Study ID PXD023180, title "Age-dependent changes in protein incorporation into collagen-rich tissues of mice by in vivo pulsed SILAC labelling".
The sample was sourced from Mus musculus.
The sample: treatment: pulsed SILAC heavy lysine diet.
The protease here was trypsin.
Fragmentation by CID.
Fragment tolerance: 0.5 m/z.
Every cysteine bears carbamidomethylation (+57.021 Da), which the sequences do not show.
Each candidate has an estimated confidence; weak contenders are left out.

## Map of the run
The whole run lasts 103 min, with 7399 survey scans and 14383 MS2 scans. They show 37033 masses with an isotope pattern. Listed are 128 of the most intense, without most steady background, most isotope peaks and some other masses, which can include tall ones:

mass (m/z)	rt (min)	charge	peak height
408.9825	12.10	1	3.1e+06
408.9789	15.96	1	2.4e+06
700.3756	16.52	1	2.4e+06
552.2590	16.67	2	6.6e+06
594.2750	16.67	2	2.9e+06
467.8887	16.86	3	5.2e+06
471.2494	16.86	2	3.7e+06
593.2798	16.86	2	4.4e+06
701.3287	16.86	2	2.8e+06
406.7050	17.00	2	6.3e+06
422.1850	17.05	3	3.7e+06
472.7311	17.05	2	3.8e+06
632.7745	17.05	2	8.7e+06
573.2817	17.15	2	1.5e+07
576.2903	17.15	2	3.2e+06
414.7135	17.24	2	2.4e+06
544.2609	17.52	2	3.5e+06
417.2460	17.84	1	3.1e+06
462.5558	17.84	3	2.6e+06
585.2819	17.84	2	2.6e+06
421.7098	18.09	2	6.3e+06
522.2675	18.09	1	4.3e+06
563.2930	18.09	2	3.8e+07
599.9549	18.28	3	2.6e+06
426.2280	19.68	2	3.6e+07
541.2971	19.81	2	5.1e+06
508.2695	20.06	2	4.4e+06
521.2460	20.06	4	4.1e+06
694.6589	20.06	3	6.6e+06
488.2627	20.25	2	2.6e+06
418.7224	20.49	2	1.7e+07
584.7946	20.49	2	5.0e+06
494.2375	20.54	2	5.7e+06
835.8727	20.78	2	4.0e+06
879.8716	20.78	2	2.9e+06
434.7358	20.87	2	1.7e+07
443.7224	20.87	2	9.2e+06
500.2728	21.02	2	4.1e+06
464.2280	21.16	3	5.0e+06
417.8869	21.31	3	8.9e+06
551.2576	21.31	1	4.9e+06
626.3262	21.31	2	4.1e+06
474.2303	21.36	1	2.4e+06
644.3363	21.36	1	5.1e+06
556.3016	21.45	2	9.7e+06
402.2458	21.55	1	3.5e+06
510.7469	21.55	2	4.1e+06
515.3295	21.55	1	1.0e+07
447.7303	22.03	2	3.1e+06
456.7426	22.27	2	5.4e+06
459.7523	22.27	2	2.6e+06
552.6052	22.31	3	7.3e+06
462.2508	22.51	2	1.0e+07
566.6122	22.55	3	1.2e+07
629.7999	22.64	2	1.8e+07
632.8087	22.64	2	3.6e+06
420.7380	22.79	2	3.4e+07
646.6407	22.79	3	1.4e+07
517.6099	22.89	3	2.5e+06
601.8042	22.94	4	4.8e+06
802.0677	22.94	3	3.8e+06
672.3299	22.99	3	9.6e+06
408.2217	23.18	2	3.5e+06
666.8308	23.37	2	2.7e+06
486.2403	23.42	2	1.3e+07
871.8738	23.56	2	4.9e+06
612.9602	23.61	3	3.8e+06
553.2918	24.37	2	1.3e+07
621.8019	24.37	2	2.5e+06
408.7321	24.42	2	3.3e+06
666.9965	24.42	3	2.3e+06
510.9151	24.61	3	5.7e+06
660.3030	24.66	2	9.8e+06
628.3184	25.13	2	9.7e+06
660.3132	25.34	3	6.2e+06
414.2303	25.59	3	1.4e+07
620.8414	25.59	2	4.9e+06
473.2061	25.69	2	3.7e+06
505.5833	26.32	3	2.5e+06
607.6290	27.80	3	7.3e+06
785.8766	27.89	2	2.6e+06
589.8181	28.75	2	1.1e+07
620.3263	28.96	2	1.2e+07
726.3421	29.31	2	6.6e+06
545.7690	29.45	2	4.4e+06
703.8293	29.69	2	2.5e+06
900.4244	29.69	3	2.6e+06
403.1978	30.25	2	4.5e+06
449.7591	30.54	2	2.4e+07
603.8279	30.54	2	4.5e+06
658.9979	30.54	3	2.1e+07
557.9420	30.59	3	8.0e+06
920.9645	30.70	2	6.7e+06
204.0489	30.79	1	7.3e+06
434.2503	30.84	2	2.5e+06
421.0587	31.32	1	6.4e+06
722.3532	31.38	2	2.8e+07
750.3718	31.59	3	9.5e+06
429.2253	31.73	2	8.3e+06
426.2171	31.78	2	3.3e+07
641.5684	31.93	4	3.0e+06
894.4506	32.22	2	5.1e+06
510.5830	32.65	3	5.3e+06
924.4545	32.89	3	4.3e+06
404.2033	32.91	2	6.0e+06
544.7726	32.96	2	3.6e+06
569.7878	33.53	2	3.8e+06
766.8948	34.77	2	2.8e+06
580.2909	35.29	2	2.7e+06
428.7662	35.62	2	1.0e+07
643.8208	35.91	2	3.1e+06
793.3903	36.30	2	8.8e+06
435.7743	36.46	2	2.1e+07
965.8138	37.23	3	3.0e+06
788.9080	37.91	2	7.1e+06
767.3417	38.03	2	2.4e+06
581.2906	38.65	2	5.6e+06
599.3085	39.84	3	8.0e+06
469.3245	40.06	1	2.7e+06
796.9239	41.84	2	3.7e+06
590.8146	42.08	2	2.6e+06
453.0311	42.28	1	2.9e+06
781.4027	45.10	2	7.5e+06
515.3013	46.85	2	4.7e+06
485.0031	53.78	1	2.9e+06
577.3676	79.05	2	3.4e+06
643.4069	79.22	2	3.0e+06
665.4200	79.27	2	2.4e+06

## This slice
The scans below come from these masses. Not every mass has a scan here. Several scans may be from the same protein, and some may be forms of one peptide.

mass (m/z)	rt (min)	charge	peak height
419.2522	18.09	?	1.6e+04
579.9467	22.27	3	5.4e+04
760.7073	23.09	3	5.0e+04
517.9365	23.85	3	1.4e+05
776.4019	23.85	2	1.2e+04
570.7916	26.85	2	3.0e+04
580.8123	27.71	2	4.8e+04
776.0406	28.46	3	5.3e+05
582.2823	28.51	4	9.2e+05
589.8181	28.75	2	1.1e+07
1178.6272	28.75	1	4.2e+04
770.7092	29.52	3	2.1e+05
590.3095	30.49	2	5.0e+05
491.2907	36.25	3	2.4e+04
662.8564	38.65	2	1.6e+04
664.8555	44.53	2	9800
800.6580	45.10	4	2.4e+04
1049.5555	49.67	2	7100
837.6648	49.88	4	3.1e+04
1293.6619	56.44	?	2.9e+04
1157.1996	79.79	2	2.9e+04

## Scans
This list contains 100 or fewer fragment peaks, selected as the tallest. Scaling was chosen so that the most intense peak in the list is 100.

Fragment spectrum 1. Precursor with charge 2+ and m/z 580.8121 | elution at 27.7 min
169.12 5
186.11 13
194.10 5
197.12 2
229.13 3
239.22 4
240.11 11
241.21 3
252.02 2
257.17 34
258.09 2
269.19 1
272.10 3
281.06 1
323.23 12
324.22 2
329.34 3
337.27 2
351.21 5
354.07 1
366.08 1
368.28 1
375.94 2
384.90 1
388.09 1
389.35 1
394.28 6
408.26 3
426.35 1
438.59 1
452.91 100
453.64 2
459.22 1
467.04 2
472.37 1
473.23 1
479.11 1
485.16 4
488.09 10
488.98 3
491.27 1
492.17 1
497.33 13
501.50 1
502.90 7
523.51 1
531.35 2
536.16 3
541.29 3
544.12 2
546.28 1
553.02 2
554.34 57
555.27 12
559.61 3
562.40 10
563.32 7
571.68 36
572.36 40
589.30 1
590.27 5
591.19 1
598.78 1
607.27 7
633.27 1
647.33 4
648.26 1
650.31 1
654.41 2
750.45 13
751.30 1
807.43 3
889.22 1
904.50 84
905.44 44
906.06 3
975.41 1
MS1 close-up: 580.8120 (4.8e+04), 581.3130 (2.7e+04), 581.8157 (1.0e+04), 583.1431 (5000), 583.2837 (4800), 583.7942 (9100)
Best match: QGAPGPVGPAGPR (prob. 99%)
Marked peaks:
y10 2+ 452.91
y10 904.50
y6 554.34
y10 13C 905.44
parent-H2O 2+ 571.68
b3 257.17
y8 750.45
b2 186.11
y5 497.33
y6 13C 555.27
b3-NH3 240.11
y11 2+ 488.09
b7 607.27
b5-NH3 394.28
b2-NH3 169.12
b7-NH3 590.27
b8-NH3 647.33
b3-H2O 239.22
a3 229.13
y3 329.34
y2 272.10
y9 807.43
b4-NH3 337.27
b7-NH3 13C 591.19
b8-NH3 13C 648.26
y8 13C 751.30

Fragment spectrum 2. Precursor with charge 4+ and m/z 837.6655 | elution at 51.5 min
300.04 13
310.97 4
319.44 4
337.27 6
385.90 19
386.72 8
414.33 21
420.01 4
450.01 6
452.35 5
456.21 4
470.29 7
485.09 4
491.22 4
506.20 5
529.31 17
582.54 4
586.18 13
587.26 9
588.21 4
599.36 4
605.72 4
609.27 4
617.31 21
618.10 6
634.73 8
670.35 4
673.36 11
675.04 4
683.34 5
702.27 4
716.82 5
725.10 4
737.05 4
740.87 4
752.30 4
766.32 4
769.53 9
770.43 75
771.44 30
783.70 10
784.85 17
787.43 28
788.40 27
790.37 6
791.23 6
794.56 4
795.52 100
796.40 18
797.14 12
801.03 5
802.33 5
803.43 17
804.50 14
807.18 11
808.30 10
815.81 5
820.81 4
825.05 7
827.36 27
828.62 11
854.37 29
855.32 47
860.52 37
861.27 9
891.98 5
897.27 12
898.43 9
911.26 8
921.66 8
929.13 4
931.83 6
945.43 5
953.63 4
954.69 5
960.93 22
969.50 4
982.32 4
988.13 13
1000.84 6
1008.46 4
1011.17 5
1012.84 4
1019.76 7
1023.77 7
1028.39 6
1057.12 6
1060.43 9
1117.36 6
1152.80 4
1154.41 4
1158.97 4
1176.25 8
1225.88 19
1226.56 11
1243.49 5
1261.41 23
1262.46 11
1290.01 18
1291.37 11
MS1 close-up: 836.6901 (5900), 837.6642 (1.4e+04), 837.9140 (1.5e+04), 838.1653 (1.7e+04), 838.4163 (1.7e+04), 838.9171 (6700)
Best match: GLP(+15.99)GEFGLP(+15.99)GPAGPRGERGTP(+15.99)GESGAAGPSGPIGSR (prob. 30%)
Marked peaks:
y8 770.43
b28 3+ 860.52
y8 13C 771.44
b8 787.43
y9 827.36
b27 2+ 1261.41
y9 2+ or y4-H2O 414.33
b6 617.31
y8 2+ 385.90
b26 2+ 1225.88
b28 2+ 1290.01
y5 529.31
y7 673.36
b5 470.29
y11 969.50

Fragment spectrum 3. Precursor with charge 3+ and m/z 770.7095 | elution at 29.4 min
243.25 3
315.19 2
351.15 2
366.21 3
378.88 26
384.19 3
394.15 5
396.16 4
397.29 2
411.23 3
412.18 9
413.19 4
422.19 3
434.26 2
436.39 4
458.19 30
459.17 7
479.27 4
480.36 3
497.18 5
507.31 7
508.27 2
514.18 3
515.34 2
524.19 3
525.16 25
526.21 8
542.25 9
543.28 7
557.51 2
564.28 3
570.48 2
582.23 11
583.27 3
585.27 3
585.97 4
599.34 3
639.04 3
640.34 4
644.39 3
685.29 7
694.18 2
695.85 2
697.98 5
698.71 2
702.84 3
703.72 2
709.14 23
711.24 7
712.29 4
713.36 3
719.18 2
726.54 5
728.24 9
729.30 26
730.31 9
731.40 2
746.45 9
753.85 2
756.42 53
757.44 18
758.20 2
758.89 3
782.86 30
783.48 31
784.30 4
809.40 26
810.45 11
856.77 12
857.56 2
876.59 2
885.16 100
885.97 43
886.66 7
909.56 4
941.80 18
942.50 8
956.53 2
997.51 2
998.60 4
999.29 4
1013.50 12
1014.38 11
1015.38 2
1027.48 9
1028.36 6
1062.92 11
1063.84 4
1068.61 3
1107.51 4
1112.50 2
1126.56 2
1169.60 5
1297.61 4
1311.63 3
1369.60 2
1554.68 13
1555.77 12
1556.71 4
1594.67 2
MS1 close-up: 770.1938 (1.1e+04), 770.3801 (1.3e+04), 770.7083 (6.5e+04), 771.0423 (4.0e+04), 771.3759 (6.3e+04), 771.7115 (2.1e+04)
Best match: GEAGNIGFP(+15.99)GPKGPSGDP(+15.99)GKPGER (prob. 70%)
Marked peaks:
y18 2+ 885.16
y7 756.42
y4 458.19
y16 2+ 782.86
b8-NH3 729.30
y7 2+ 378.88
b6-NH3 525.16
y7 13C 757.44
y19 2+ 941.80
b17 1554.68
b11 1013.50
b17 13C 1555.77
y17 2+ 856.77
y22 2+ 1062.92
b7-NH3 582.23
b6 542.25
b5-NH3 412.18
y21 2+ 1027.48
b8-H2O 728.24
b8-NH3 13C 730.31
b8 746.45
b6-NH3 13C 526.21
y4 13C 459.17
y12 1169.60
y15 2+ 726.54
y14 2+ 697.98
y20 2+ 998.60
b5-NH3 13C 413.19
y13 1297.61
y12 2+ 585.27
b7-NH3 13C 583.27
b6-H2O 524.19
b5-H2O 411.23
b23 2+ 1068.61
b7 599.34
y11 1112.50
y10-H2O 997.51
b4 315.19

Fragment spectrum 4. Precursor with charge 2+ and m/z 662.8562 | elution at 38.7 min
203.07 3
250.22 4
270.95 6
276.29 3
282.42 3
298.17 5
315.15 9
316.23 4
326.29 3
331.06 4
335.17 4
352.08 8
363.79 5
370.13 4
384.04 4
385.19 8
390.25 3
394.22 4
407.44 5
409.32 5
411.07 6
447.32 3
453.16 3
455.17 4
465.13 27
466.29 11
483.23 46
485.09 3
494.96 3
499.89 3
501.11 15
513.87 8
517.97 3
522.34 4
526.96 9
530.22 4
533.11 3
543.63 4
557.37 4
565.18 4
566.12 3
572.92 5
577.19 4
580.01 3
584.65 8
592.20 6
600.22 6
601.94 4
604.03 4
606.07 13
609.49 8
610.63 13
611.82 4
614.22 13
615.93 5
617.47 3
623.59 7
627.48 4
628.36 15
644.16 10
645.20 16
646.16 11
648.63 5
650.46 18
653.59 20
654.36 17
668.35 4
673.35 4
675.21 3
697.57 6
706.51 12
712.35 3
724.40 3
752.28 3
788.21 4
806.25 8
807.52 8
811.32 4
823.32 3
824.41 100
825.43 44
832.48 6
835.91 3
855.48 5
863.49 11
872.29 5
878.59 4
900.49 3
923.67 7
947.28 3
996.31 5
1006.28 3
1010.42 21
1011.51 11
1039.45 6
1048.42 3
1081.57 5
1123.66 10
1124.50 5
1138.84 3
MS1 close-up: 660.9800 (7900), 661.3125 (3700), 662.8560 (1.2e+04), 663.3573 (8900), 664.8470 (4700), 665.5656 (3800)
Best match: NSISVPIASTSDK(+6.02) (prob. 99%)
Marked peaks:
y8 824.41
b5-H2O 483.23
y8 13C 825.43
y10 1010.42
parent-H2O 2+ 653.59
b5 501.11
y6 614.22
y12 2+ 606.07
y10 13C 1011.51
y11 1123.66
b3 315.15
b4-NH3 385.19
b11-H2O 1039.45
y11 13C 1124.50
b3-NH3 298.17
b4-H2O 384.04

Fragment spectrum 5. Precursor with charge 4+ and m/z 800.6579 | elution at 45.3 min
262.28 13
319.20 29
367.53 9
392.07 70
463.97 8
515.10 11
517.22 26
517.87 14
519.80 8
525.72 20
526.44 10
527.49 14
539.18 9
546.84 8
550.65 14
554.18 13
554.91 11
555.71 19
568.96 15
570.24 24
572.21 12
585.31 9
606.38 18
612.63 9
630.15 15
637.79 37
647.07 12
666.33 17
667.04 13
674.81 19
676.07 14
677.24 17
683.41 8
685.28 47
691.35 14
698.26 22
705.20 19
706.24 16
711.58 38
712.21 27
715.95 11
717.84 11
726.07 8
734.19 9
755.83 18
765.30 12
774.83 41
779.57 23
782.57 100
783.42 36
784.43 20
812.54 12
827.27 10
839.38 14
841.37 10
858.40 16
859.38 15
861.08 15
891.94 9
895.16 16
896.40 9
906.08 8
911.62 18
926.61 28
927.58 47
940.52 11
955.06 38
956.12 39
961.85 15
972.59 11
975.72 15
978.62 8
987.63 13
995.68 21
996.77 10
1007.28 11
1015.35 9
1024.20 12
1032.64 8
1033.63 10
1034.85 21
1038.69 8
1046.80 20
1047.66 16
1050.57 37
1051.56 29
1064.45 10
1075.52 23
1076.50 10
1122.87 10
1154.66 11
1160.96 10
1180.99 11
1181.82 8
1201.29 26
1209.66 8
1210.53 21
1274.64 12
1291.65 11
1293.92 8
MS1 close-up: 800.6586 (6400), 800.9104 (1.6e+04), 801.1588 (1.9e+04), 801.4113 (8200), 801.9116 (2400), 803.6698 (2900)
Best match: GTKGP(+15.99)KGENGIVGPTGSVGAAGPSGPNGPP(+15.99)GPVGSR (prob. 55%) / GTKGPKGENGIVGP(+15.99)TGSVGAAGPSGPNGPP(+15.99)GPVGSR (prob. 5%)
Marked peaks, assuming the first:
y8 782.57
y8 2+ 392.07
y7 685.28
y18 2+ 774.83
b22 2+ 955.06
y11 1050.57
y8 13C 783.42
y3 319.20
y11 13C 1051.56
b21 2+ 926.61
b25 2+ 1075.52
b13 2+ 606.38
y9 839.38
y2 262.28
y6 572.21
y14 1291.65
b12 1154.66
b18 2+ 827.27
b16 2+ 734.19
b6 585.31
b28 2+ 1209.66

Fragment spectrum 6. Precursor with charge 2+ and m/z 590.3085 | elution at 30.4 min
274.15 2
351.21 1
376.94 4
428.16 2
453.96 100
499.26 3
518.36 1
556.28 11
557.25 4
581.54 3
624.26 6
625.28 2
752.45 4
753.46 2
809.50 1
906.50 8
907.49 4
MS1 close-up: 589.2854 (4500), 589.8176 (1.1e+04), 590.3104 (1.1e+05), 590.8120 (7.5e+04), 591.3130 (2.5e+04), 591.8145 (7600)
Best match: SGQ(+0.98)PGPVGPAGVR (prob. 95%)
Marked peaks:
y10 2+ 453.96
y6 556.28
y10 906.50
b7 624.26
y8 752.45
y10 13C 907.49
y8 2+ 376.94
y6 13C 557.25
y5 499.26
parent-H2O 2+ 581.54
b5 428.16
y8 13C 753.46
b7 13C 625.28
y9 809.50

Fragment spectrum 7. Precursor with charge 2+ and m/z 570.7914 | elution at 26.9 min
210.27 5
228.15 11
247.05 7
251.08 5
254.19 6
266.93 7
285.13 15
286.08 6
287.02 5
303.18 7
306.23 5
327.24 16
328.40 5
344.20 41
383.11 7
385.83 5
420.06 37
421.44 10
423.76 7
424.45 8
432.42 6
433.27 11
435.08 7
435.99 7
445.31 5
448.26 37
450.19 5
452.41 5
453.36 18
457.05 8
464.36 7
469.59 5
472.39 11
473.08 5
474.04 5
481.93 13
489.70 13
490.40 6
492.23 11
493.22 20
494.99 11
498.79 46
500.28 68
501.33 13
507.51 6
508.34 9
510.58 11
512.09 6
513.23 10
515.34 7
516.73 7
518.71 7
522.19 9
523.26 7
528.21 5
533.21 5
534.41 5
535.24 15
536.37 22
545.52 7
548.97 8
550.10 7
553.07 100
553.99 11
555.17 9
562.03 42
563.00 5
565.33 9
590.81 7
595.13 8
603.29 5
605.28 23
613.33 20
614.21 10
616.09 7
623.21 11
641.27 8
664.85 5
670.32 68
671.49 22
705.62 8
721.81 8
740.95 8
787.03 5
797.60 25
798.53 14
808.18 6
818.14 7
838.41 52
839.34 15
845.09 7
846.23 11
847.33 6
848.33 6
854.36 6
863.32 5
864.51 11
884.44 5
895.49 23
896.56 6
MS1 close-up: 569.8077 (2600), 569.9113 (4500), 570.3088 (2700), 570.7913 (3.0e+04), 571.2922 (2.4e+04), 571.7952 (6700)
Best match: GSTGPAGIRGPNG (prob. 99%)
Marked peaks:
y7 670.32
y5 500.28
y9 838.41
y11 2+ 498.79
parent-H2O 2+ 562.03
y4 344.20
y9 2+ 420.06
y10 2+ 448.26
y10 895.49
y7 13C 671.49
y6 613.33
y9 13C 839.34
b4-H2O 285.13
y5 13C 501.33
b3-H2O 228.15
y6 13C 614.21
b8 641.27
b4 303.18
y10 13C 896.56
b10 854.36
b7 528.21

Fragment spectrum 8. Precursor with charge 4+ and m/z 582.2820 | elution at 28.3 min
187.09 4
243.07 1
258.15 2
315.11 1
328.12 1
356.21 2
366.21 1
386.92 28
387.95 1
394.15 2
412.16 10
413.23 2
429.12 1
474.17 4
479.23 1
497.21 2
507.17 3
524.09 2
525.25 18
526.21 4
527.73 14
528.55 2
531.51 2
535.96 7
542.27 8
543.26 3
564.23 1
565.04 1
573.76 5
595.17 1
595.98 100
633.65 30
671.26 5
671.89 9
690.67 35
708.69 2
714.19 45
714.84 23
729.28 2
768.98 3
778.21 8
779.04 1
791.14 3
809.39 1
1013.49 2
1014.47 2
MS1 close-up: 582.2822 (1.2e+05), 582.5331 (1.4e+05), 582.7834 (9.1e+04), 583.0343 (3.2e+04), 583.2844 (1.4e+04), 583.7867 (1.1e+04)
Best match: GEAGNIGFP(+15.99)GPKGPSGDP(+15.99)GKP(+15.99)GER (prob. 35%)
Marked peaks:
y18 3+ 595.98
y22 3+ 714.19
y21 3+ 690.67
y19 3+ 633.65
y7 2+ 386.92
b6-NH3 525.25
y16 3+ 527.73
b5-NH3 412.16
b6 542.27
b17 2+ 778.21
y4 474.17
b6-NH3 13C 526.21
b2 187.09
b17-H2O 2+ 768.98
y16 2+ 791.14
b6 13C 543.26
b5-NH3 13C 413.23
b3 258.15

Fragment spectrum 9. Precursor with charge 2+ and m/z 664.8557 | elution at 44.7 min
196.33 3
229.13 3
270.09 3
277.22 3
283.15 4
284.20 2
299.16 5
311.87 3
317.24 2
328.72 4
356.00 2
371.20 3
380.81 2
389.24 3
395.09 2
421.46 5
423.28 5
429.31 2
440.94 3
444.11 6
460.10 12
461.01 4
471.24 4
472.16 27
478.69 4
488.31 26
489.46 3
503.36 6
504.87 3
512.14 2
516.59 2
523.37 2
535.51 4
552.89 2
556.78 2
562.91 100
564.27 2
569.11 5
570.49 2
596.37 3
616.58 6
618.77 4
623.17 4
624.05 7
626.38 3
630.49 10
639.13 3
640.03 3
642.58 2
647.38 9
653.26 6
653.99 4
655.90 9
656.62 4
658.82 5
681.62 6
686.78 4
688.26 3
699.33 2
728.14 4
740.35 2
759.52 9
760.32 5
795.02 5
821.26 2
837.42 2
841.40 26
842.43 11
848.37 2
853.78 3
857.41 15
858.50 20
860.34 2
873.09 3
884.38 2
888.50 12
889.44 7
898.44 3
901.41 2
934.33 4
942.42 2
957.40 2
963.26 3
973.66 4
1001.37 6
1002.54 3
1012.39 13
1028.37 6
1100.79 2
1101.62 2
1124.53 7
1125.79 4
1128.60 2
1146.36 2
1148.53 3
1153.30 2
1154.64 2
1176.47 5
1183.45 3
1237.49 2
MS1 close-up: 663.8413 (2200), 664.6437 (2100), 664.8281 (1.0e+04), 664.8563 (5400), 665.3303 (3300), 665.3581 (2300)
Best match: EVVLEEGTTAFK(+6.02) (prob. 99%)
Marked peaks:
y4 472.16
b8 857.41
y8 888.50
y6 630.49
parent-H2O 2+ 655.90
y7 759.52
y8 13C 889.44
y7 13C 760.32
b11 1176.47
b4-H2O 423.28
y2-NH3 283.15
b2 229.13
y3 371.20
b6 699.33

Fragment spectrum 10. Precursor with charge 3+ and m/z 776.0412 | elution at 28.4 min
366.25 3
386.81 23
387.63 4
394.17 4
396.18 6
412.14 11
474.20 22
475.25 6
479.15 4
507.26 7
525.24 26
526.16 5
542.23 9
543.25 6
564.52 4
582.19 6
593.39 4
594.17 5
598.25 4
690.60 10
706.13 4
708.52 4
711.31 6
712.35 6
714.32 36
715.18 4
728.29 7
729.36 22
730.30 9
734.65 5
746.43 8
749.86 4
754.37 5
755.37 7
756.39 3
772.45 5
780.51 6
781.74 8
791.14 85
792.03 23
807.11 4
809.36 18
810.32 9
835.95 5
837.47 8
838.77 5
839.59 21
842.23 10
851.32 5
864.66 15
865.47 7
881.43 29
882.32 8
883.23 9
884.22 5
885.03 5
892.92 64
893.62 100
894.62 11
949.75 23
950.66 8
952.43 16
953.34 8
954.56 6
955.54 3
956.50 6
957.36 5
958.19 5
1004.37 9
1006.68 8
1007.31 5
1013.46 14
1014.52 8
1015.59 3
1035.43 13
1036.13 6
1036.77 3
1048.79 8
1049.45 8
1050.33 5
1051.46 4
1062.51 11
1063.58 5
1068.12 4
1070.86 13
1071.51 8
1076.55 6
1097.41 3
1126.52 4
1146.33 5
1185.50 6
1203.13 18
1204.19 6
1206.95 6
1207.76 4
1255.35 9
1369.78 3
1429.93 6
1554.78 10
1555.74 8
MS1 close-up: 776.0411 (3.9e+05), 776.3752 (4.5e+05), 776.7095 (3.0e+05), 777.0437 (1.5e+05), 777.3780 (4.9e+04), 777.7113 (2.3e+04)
Best match: GEAGNIGFP(+15.99)GPKGPSGDP(+15.99)GKP(+15.99)GER (prob. 60%) / GEAGNIGFPGP(+15.99)KGPSGDP(+15.99)GKP(+15.99)GER (prob. 10%)
Marked peaks, assuming the first:
y16 2+ 791.14
y18 2+ 892.92
y22 3+ 714.32
b6-NH3 525.24
y7 2+ 386.81
y19 2+ 949.75
b8-NH3 729.36
y4 474.20
y17 2+ 864.66
b11 1013.46
y21 2+ 1035.43
y22 2+ 1070.86
b5-NH3 412.14
y21 3+ 690.60
b9-NH3 842.23
b17 1554.78
b8-NH3 13C 730.30
b6 542.23
b17 13C 1555.74
b8 746.43
y20 2+ 1006.68
b8-H2O 728.29
y7-NH3 755.37
y4 13C 475.25
y12 1185.50
b23 2+ 1076.55
b6-NH3 13C 526.16
y7 772.45
y7-H2O 754.37
y12 2+ 593.39
y7-NH3 13C 756.39

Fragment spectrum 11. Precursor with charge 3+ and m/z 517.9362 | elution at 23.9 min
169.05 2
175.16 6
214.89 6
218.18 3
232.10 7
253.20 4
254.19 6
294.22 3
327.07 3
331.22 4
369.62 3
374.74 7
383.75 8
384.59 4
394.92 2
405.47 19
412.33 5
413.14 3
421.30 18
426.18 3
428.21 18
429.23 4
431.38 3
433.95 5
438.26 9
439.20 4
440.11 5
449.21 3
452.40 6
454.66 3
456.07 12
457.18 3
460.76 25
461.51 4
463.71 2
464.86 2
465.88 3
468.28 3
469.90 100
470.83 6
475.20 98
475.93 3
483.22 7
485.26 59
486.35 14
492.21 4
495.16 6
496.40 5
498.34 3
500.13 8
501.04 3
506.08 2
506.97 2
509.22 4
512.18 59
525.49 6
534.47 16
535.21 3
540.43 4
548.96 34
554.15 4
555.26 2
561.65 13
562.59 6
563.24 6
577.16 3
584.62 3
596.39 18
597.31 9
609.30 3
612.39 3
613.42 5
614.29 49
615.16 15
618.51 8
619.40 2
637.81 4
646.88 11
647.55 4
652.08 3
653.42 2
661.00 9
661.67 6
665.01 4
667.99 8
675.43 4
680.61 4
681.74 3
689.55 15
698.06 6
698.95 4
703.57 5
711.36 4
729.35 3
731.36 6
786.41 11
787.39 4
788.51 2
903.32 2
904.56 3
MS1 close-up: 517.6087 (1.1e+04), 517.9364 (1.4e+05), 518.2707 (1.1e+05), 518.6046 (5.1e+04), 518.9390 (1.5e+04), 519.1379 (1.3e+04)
Best match: EGIRGPRGDQ(+0.98)GPVGR (prob. 99%)
Marked peaks:
b9 2+ 469.90
y14 3+ 475.20
y5 485.26
parent-H2O 3+ 512.18
y6 614.29
y11 2+ 548.96
b9-H2O 2+ 460.76
y4 428.21
b10 2+ 534.47
y6 13C 615.16
b14 2+ 689.55
y5 13C 486.35
y13 3+ or b4 456.07
y8 786.41
b4-H2O 438.26
b13 2+ 661.00
y2 232.10
y1 175.16
y8 13C 787.39
y4 13C 429.23
y3 331.22
y7 729.35
b2-H2O 169.05

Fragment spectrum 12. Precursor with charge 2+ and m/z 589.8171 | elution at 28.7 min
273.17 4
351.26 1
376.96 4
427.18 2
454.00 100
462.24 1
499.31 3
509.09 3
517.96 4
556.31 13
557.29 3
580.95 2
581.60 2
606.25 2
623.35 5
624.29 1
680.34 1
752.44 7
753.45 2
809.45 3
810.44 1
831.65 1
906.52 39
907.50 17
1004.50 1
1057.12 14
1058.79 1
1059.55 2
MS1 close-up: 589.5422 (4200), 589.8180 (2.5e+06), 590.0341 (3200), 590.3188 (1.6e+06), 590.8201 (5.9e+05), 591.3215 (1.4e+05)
Compared with scan 6, this peptide measures about 0.98 Da lighter. The peaks in common include scan 6's y5, y6, y8, y8 2+, y9, y10 and y10 2+.
Best match: SGQPGPVGPAGVR (prob. 99%)
Marked peaks:
y10 2+ 454.00
y10 906.52
y10 13C 907.50
y6 556.31
y8 752.44
b7 623.35
y11 2+ 517.96
b3 273.17
y8 2+ 376.96
y6 13C 557.29
y9 809.45
y5 499.31
b5 427.18
y8 13C 753.45
parent-H2O 2+ 580.95
b7-NH3 606.25
b7 13C 624.29
b12 1004.50
y9 13C 810.44
b8 680.34

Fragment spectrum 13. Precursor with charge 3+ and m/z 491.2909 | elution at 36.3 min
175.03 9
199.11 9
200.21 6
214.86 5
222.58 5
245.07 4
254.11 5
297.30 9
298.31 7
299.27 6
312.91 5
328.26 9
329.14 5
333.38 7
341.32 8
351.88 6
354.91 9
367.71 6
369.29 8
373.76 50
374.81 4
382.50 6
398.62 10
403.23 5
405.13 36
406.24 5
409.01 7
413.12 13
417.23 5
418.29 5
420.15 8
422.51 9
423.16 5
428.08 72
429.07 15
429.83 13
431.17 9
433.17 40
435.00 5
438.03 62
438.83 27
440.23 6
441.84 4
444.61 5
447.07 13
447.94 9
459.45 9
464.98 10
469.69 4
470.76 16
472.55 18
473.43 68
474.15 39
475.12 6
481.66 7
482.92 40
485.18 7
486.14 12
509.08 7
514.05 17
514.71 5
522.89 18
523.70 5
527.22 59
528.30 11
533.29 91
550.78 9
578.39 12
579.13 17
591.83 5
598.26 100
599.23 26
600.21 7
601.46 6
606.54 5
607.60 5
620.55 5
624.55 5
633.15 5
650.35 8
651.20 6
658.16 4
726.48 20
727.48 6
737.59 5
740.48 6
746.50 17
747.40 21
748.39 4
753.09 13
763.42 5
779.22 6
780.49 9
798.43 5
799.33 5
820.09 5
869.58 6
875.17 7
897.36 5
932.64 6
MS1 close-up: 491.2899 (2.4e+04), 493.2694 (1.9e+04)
Best match: ILHLTPAQAVSSTK(+6.02) (prob. 99%)
Marked peaks:
y6 598.26
y4 428.08
b9 2+ 473.43
b8 2+ 438.03
y5 527.22
b7 2+ 373.76
y6 13C 599.23
y7 726.48
b10 2+ 522.89
b7 746.50
y4 13C 429.07
b5 578.39
y5 13C 528.30
a2 199.11
y7 13C 727.48
y2 254.11

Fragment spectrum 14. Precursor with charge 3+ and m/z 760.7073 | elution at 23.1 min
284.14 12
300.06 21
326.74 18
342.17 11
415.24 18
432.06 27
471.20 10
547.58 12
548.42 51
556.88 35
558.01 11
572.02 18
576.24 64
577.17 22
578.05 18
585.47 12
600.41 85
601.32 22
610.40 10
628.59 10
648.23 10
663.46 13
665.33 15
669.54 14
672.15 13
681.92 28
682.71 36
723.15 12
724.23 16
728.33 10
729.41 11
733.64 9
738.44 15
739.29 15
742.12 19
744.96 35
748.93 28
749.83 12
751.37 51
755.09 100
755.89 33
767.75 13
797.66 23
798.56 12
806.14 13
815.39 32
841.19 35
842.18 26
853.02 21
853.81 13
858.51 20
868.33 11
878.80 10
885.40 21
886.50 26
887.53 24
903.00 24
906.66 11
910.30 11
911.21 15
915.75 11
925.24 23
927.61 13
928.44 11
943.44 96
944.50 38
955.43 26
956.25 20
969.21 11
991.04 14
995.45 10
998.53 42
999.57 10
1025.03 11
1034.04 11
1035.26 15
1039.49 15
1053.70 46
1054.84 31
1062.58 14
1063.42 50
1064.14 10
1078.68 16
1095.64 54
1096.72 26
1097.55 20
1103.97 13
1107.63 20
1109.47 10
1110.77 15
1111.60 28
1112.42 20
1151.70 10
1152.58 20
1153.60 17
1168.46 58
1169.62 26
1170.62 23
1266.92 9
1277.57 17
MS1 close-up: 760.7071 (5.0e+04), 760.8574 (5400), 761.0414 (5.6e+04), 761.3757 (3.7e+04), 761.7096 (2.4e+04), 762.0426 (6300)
Best match: RGSP(+15.99)GEAGSAGPAGPP(+15.99)GLRGSP(+15.99)GSR (prob. 65%)
Marked peaks:
parent-H2O 3+ 755.09
b11 943.44
b6 600.41
y6 576.24
b14 1168.46
b24 2+ 1053.70
b11 13C 944.50
y19 2+ 841.19
b9 815.39
b13 1111.60
y4 432.06
b10 886.50
b6 13C 601.32
y6 13C 577.17
b19 2+ 853.02
y14 2+ 669.54
y24 2+ 1062.58
b3-NH3 284.14
y23 2+ 1034.04
b8 728.33
b5 471.20
y16 2+ 733.64

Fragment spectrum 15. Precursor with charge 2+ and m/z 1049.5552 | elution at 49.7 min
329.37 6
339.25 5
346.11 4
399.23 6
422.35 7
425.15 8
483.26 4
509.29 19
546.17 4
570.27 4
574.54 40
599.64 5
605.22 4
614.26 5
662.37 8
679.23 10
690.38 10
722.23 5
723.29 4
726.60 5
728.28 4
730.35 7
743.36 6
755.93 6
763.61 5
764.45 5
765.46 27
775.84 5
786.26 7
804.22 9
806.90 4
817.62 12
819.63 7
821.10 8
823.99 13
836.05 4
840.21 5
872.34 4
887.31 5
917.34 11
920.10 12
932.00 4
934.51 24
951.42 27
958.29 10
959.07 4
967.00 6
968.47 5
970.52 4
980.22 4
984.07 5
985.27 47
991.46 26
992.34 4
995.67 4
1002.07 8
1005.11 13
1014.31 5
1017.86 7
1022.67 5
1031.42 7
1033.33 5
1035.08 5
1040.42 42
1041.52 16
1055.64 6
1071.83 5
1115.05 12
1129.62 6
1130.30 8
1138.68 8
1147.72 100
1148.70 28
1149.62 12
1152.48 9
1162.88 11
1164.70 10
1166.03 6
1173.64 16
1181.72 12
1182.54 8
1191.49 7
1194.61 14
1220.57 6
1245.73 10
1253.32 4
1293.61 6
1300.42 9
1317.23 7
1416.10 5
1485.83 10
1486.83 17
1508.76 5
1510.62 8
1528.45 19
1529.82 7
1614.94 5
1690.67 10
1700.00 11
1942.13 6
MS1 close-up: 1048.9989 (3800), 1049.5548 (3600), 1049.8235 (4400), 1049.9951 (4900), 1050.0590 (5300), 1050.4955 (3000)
Best match: EGP(+15.99)VGLPGIDGRP(+15.99)GPIGPAGPR (prob. 50%) / EGPVGLP(+15.99)GIDGRP(+15.99)GPIGPAGPR (prob. 10%) / EGP(+15.99)VGLPGIDGRPGPIGP(+15.99)AGPR (prob. 5%)
Marked peaks, assuming the first:
y12 1147.72
y21 2+ 985.27
parent-H2O 2+ 1040.42
y12 2+ 574.54
y12 13C 1148.70
b10 951.42
y16 2+ 765.46
y10 934.51
y18 1700.00
b12 1164.70
y13-NH3 1245.73
y16 1529.82
y12-H2O 1129.62
b4 399.23
y3 329.37
y8 764.45

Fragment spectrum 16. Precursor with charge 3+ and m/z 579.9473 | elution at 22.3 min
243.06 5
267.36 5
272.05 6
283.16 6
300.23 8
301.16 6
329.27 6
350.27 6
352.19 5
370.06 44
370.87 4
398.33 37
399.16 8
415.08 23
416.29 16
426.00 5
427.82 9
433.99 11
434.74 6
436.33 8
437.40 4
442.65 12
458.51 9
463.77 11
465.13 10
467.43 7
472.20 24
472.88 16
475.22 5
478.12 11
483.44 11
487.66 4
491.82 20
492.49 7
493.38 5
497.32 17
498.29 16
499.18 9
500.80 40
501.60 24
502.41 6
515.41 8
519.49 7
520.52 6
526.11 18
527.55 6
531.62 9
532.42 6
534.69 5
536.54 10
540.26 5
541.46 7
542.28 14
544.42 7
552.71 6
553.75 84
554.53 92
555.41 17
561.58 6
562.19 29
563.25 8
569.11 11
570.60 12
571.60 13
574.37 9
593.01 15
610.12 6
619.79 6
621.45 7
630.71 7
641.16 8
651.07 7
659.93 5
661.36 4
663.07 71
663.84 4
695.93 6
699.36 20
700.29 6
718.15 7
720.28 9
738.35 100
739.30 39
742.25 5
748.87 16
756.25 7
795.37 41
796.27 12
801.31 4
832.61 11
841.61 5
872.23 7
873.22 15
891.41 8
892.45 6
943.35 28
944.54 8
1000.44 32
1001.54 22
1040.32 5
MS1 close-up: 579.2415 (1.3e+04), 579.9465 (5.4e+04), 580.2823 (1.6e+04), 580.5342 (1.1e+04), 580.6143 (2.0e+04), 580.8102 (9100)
Best match: ASGDRGEAGAAGPSGPAGPR (prob. 99%)
Marked peaks:
y8 738.35
y9 795.37
b12 2+ 500.80
y8 13C 739.30
y9 2+ 398.33
b12 1000.44
b11 943.35
b11 2+ 472.20
b12 13C 1001.54
b12-H2O 2+ 491.82
y5 497.32
b14 2+ 593.01
y9 13C 796.27
y10 2+ 433.99
b10-H2O 2+ 427.82
b11 13C 944.54
b15 2+ 621.45
y3 329.27
b9 801.31

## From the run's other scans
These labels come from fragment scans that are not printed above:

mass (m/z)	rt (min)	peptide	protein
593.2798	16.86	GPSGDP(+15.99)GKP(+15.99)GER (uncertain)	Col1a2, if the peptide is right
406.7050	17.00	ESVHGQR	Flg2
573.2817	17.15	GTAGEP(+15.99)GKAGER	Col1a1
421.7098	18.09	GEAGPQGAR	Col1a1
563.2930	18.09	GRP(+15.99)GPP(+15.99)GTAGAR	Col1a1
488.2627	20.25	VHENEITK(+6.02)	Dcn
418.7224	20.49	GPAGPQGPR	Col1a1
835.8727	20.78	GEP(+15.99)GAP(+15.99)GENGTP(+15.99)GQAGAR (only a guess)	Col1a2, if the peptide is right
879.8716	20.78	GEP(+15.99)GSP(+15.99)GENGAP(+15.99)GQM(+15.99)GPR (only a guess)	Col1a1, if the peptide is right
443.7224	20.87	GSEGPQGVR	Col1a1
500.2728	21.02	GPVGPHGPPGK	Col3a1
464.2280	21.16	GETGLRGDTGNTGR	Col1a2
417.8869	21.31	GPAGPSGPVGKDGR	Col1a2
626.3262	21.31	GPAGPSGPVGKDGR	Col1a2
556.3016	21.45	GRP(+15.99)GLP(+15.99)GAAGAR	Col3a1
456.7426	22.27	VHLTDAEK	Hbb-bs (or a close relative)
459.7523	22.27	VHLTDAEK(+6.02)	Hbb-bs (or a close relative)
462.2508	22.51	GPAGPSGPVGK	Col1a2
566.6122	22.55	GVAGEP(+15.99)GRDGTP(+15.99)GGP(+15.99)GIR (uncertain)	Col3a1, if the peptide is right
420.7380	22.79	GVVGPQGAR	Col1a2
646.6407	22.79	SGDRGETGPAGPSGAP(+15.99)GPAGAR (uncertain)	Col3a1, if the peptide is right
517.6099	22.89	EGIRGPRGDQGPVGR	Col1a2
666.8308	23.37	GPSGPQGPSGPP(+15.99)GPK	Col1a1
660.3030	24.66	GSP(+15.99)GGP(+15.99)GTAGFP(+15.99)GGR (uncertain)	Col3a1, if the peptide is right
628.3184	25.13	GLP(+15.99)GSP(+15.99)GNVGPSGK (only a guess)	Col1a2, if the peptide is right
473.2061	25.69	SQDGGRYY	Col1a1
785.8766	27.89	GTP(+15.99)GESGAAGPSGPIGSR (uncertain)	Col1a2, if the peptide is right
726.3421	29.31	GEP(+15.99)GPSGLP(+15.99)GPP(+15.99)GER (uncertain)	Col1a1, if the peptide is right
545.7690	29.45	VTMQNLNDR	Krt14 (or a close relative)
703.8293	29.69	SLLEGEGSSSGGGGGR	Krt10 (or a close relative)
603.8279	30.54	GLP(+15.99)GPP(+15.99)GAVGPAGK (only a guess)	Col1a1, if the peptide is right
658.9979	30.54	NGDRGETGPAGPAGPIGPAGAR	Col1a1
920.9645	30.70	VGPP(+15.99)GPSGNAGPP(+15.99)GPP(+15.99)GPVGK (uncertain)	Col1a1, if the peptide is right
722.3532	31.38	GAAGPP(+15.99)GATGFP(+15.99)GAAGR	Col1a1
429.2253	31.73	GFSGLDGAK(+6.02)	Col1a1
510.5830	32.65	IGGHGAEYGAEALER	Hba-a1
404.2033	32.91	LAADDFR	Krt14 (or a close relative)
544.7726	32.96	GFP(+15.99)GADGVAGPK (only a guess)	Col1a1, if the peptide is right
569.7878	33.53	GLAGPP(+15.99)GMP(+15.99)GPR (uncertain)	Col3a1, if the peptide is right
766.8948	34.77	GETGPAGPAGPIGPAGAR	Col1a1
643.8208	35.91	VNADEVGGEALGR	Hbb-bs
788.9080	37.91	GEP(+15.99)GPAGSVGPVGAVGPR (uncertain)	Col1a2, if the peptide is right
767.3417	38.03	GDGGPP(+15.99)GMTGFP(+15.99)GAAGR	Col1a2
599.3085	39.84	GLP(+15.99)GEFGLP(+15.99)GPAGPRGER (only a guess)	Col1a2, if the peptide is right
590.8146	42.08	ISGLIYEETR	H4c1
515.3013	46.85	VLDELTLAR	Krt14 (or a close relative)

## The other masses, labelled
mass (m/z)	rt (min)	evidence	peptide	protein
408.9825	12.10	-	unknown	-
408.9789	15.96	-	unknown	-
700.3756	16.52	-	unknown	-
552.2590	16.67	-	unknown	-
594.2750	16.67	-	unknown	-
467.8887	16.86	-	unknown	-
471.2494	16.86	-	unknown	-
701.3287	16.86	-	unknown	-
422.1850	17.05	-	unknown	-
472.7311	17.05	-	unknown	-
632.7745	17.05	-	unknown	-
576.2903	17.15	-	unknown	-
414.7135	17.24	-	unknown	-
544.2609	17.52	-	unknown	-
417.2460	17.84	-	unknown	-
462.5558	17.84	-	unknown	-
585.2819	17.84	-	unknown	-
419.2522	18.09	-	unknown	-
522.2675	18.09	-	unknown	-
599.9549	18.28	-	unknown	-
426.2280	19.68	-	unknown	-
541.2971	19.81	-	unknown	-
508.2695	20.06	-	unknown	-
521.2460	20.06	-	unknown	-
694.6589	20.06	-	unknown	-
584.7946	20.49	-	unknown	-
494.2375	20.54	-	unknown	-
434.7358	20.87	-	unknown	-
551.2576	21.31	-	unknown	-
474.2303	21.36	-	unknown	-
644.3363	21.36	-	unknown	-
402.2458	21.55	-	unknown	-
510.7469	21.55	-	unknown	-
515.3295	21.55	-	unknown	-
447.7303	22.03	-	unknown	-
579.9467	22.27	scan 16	ASGDRGEAGAAGPSGPAGPR	Col1a2
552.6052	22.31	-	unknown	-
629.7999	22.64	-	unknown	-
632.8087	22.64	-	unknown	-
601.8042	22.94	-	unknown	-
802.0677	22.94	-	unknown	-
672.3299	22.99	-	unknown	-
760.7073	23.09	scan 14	RGSP(+15.99)GEAGSAGPAGPP(+15.99)GLRGSP(+15.99)GSR (uncertain)	Col1a2, if the peptide is right
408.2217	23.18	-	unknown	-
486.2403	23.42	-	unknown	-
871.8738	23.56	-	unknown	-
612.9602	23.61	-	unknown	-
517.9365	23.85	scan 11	EGIRGPRGDQ(+0.98)GPVGR	Col1a2
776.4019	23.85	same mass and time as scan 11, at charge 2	EGIRGPRGDQ(+0.98)GPVGR	Col1a2
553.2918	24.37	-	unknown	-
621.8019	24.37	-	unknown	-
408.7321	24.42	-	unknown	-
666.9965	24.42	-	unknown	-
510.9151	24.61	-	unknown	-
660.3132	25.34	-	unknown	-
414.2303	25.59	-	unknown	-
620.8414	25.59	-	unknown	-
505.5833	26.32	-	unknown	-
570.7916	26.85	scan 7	GSTGPAGIRGPNG	Col1a2
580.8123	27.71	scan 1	QGAPGPVGPAGPR	Col1a2
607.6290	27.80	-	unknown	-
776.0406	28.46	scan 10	GEAGNIGFP(+15.99)GPKGPSGDP(+15.99)GKP(+15.99)GER (uncertain)	Col1a2, if the peptide is right
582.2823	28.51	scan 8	GEAGNIGFP(+15.99)GPKGPSGDP(+15.99)GKP(+15.99)GER (only a guess)	Col1a2, if the peptide is right
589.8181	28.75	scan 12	SGQPGPVGPAGVR	Col1a2
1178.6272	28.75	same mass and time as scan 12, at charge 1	SGQPGPVGPAGVR	Col1a2
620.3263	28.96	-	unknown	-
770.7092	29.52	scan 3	GEAGNIGFP(+15.99)GPKGPSGDP(+15.99)GKPGER (uncertain)	Col1a2, if the peptide is right
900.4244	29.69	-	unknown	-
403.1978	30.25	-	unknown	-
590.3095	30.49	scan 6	SGQ(+0.98)PGPVGPAGVR	Col1a2
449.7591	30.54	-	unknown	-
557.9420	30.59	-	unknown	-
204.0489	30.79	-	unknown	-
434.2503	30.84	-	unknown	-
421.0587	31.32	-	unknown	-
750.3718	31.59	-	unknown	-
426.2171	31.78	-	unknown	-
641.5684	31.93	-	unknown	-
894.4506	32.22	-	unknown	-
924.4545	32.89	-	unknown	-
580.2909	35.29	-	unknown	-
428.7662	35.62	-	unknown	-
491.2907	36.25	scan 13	ILHLTPAQAVSSTK(+6.02)	Plin1
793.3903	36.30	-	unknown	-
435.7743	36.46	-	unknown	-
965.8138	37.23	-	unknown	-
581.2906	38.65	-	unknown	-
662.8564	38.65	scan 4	NSISVPIASTSDK(+6.02)	Plin1
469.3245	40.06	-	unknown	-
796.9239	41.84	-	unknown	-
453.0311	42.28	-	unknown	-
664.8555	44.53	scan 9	EVVLEEGTTAFK(+6.02)	Cd36
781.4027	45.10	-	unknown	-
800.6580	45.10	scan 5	GTKGP(+15.99)KGENGIVGPTGSVGAAGPSGPNGPP(+15.99)GPVGSR (uncertain)	Col1a2, if the peptide is right
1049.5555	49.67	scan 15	EGP(+15.99)VGLPGIDGRP(+15.99)GPIGPAGPR (uncertain)	Col1a2, if the peptide is right
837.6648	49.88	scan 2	GLP(+15.99)GEFGLP(+15.99)GPAGPRGERGTP(+15.99)GESGAAGPSGPIGSR (only a guess)	Col1a2, if the peptide is right
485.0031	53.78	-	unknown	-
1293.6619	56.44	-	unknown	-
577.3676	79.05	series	probably an ethoxylated polymer, one of a series with steps of C2H4O	-
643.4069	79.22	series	probably an ethoxylated polymer, one of a series with steps of C2H4O	-
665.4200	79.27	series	probably an ethoxylated polymer, one of a series with steps of C2H4O	-
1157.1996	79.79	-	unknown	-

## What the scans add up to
- Scans 1, 6, 7, 11, 12 and 16: 5 peptides of Collagen alpha-2(I) chain (Col1a2, Q01149). These scans cover residues 430-442, 695-714, 822-836, 1047-1059 and 1074-1086 of its 1372 residues. Scans 2, 3, 5, 8, 10, 14 and 15 may belong here too.
- Scans 4 and 13: 2 peptides of Perilipin-1 (Plin1, Q8CGN5). These scans cover residues 129-141 and 366-379 of its 517 residues.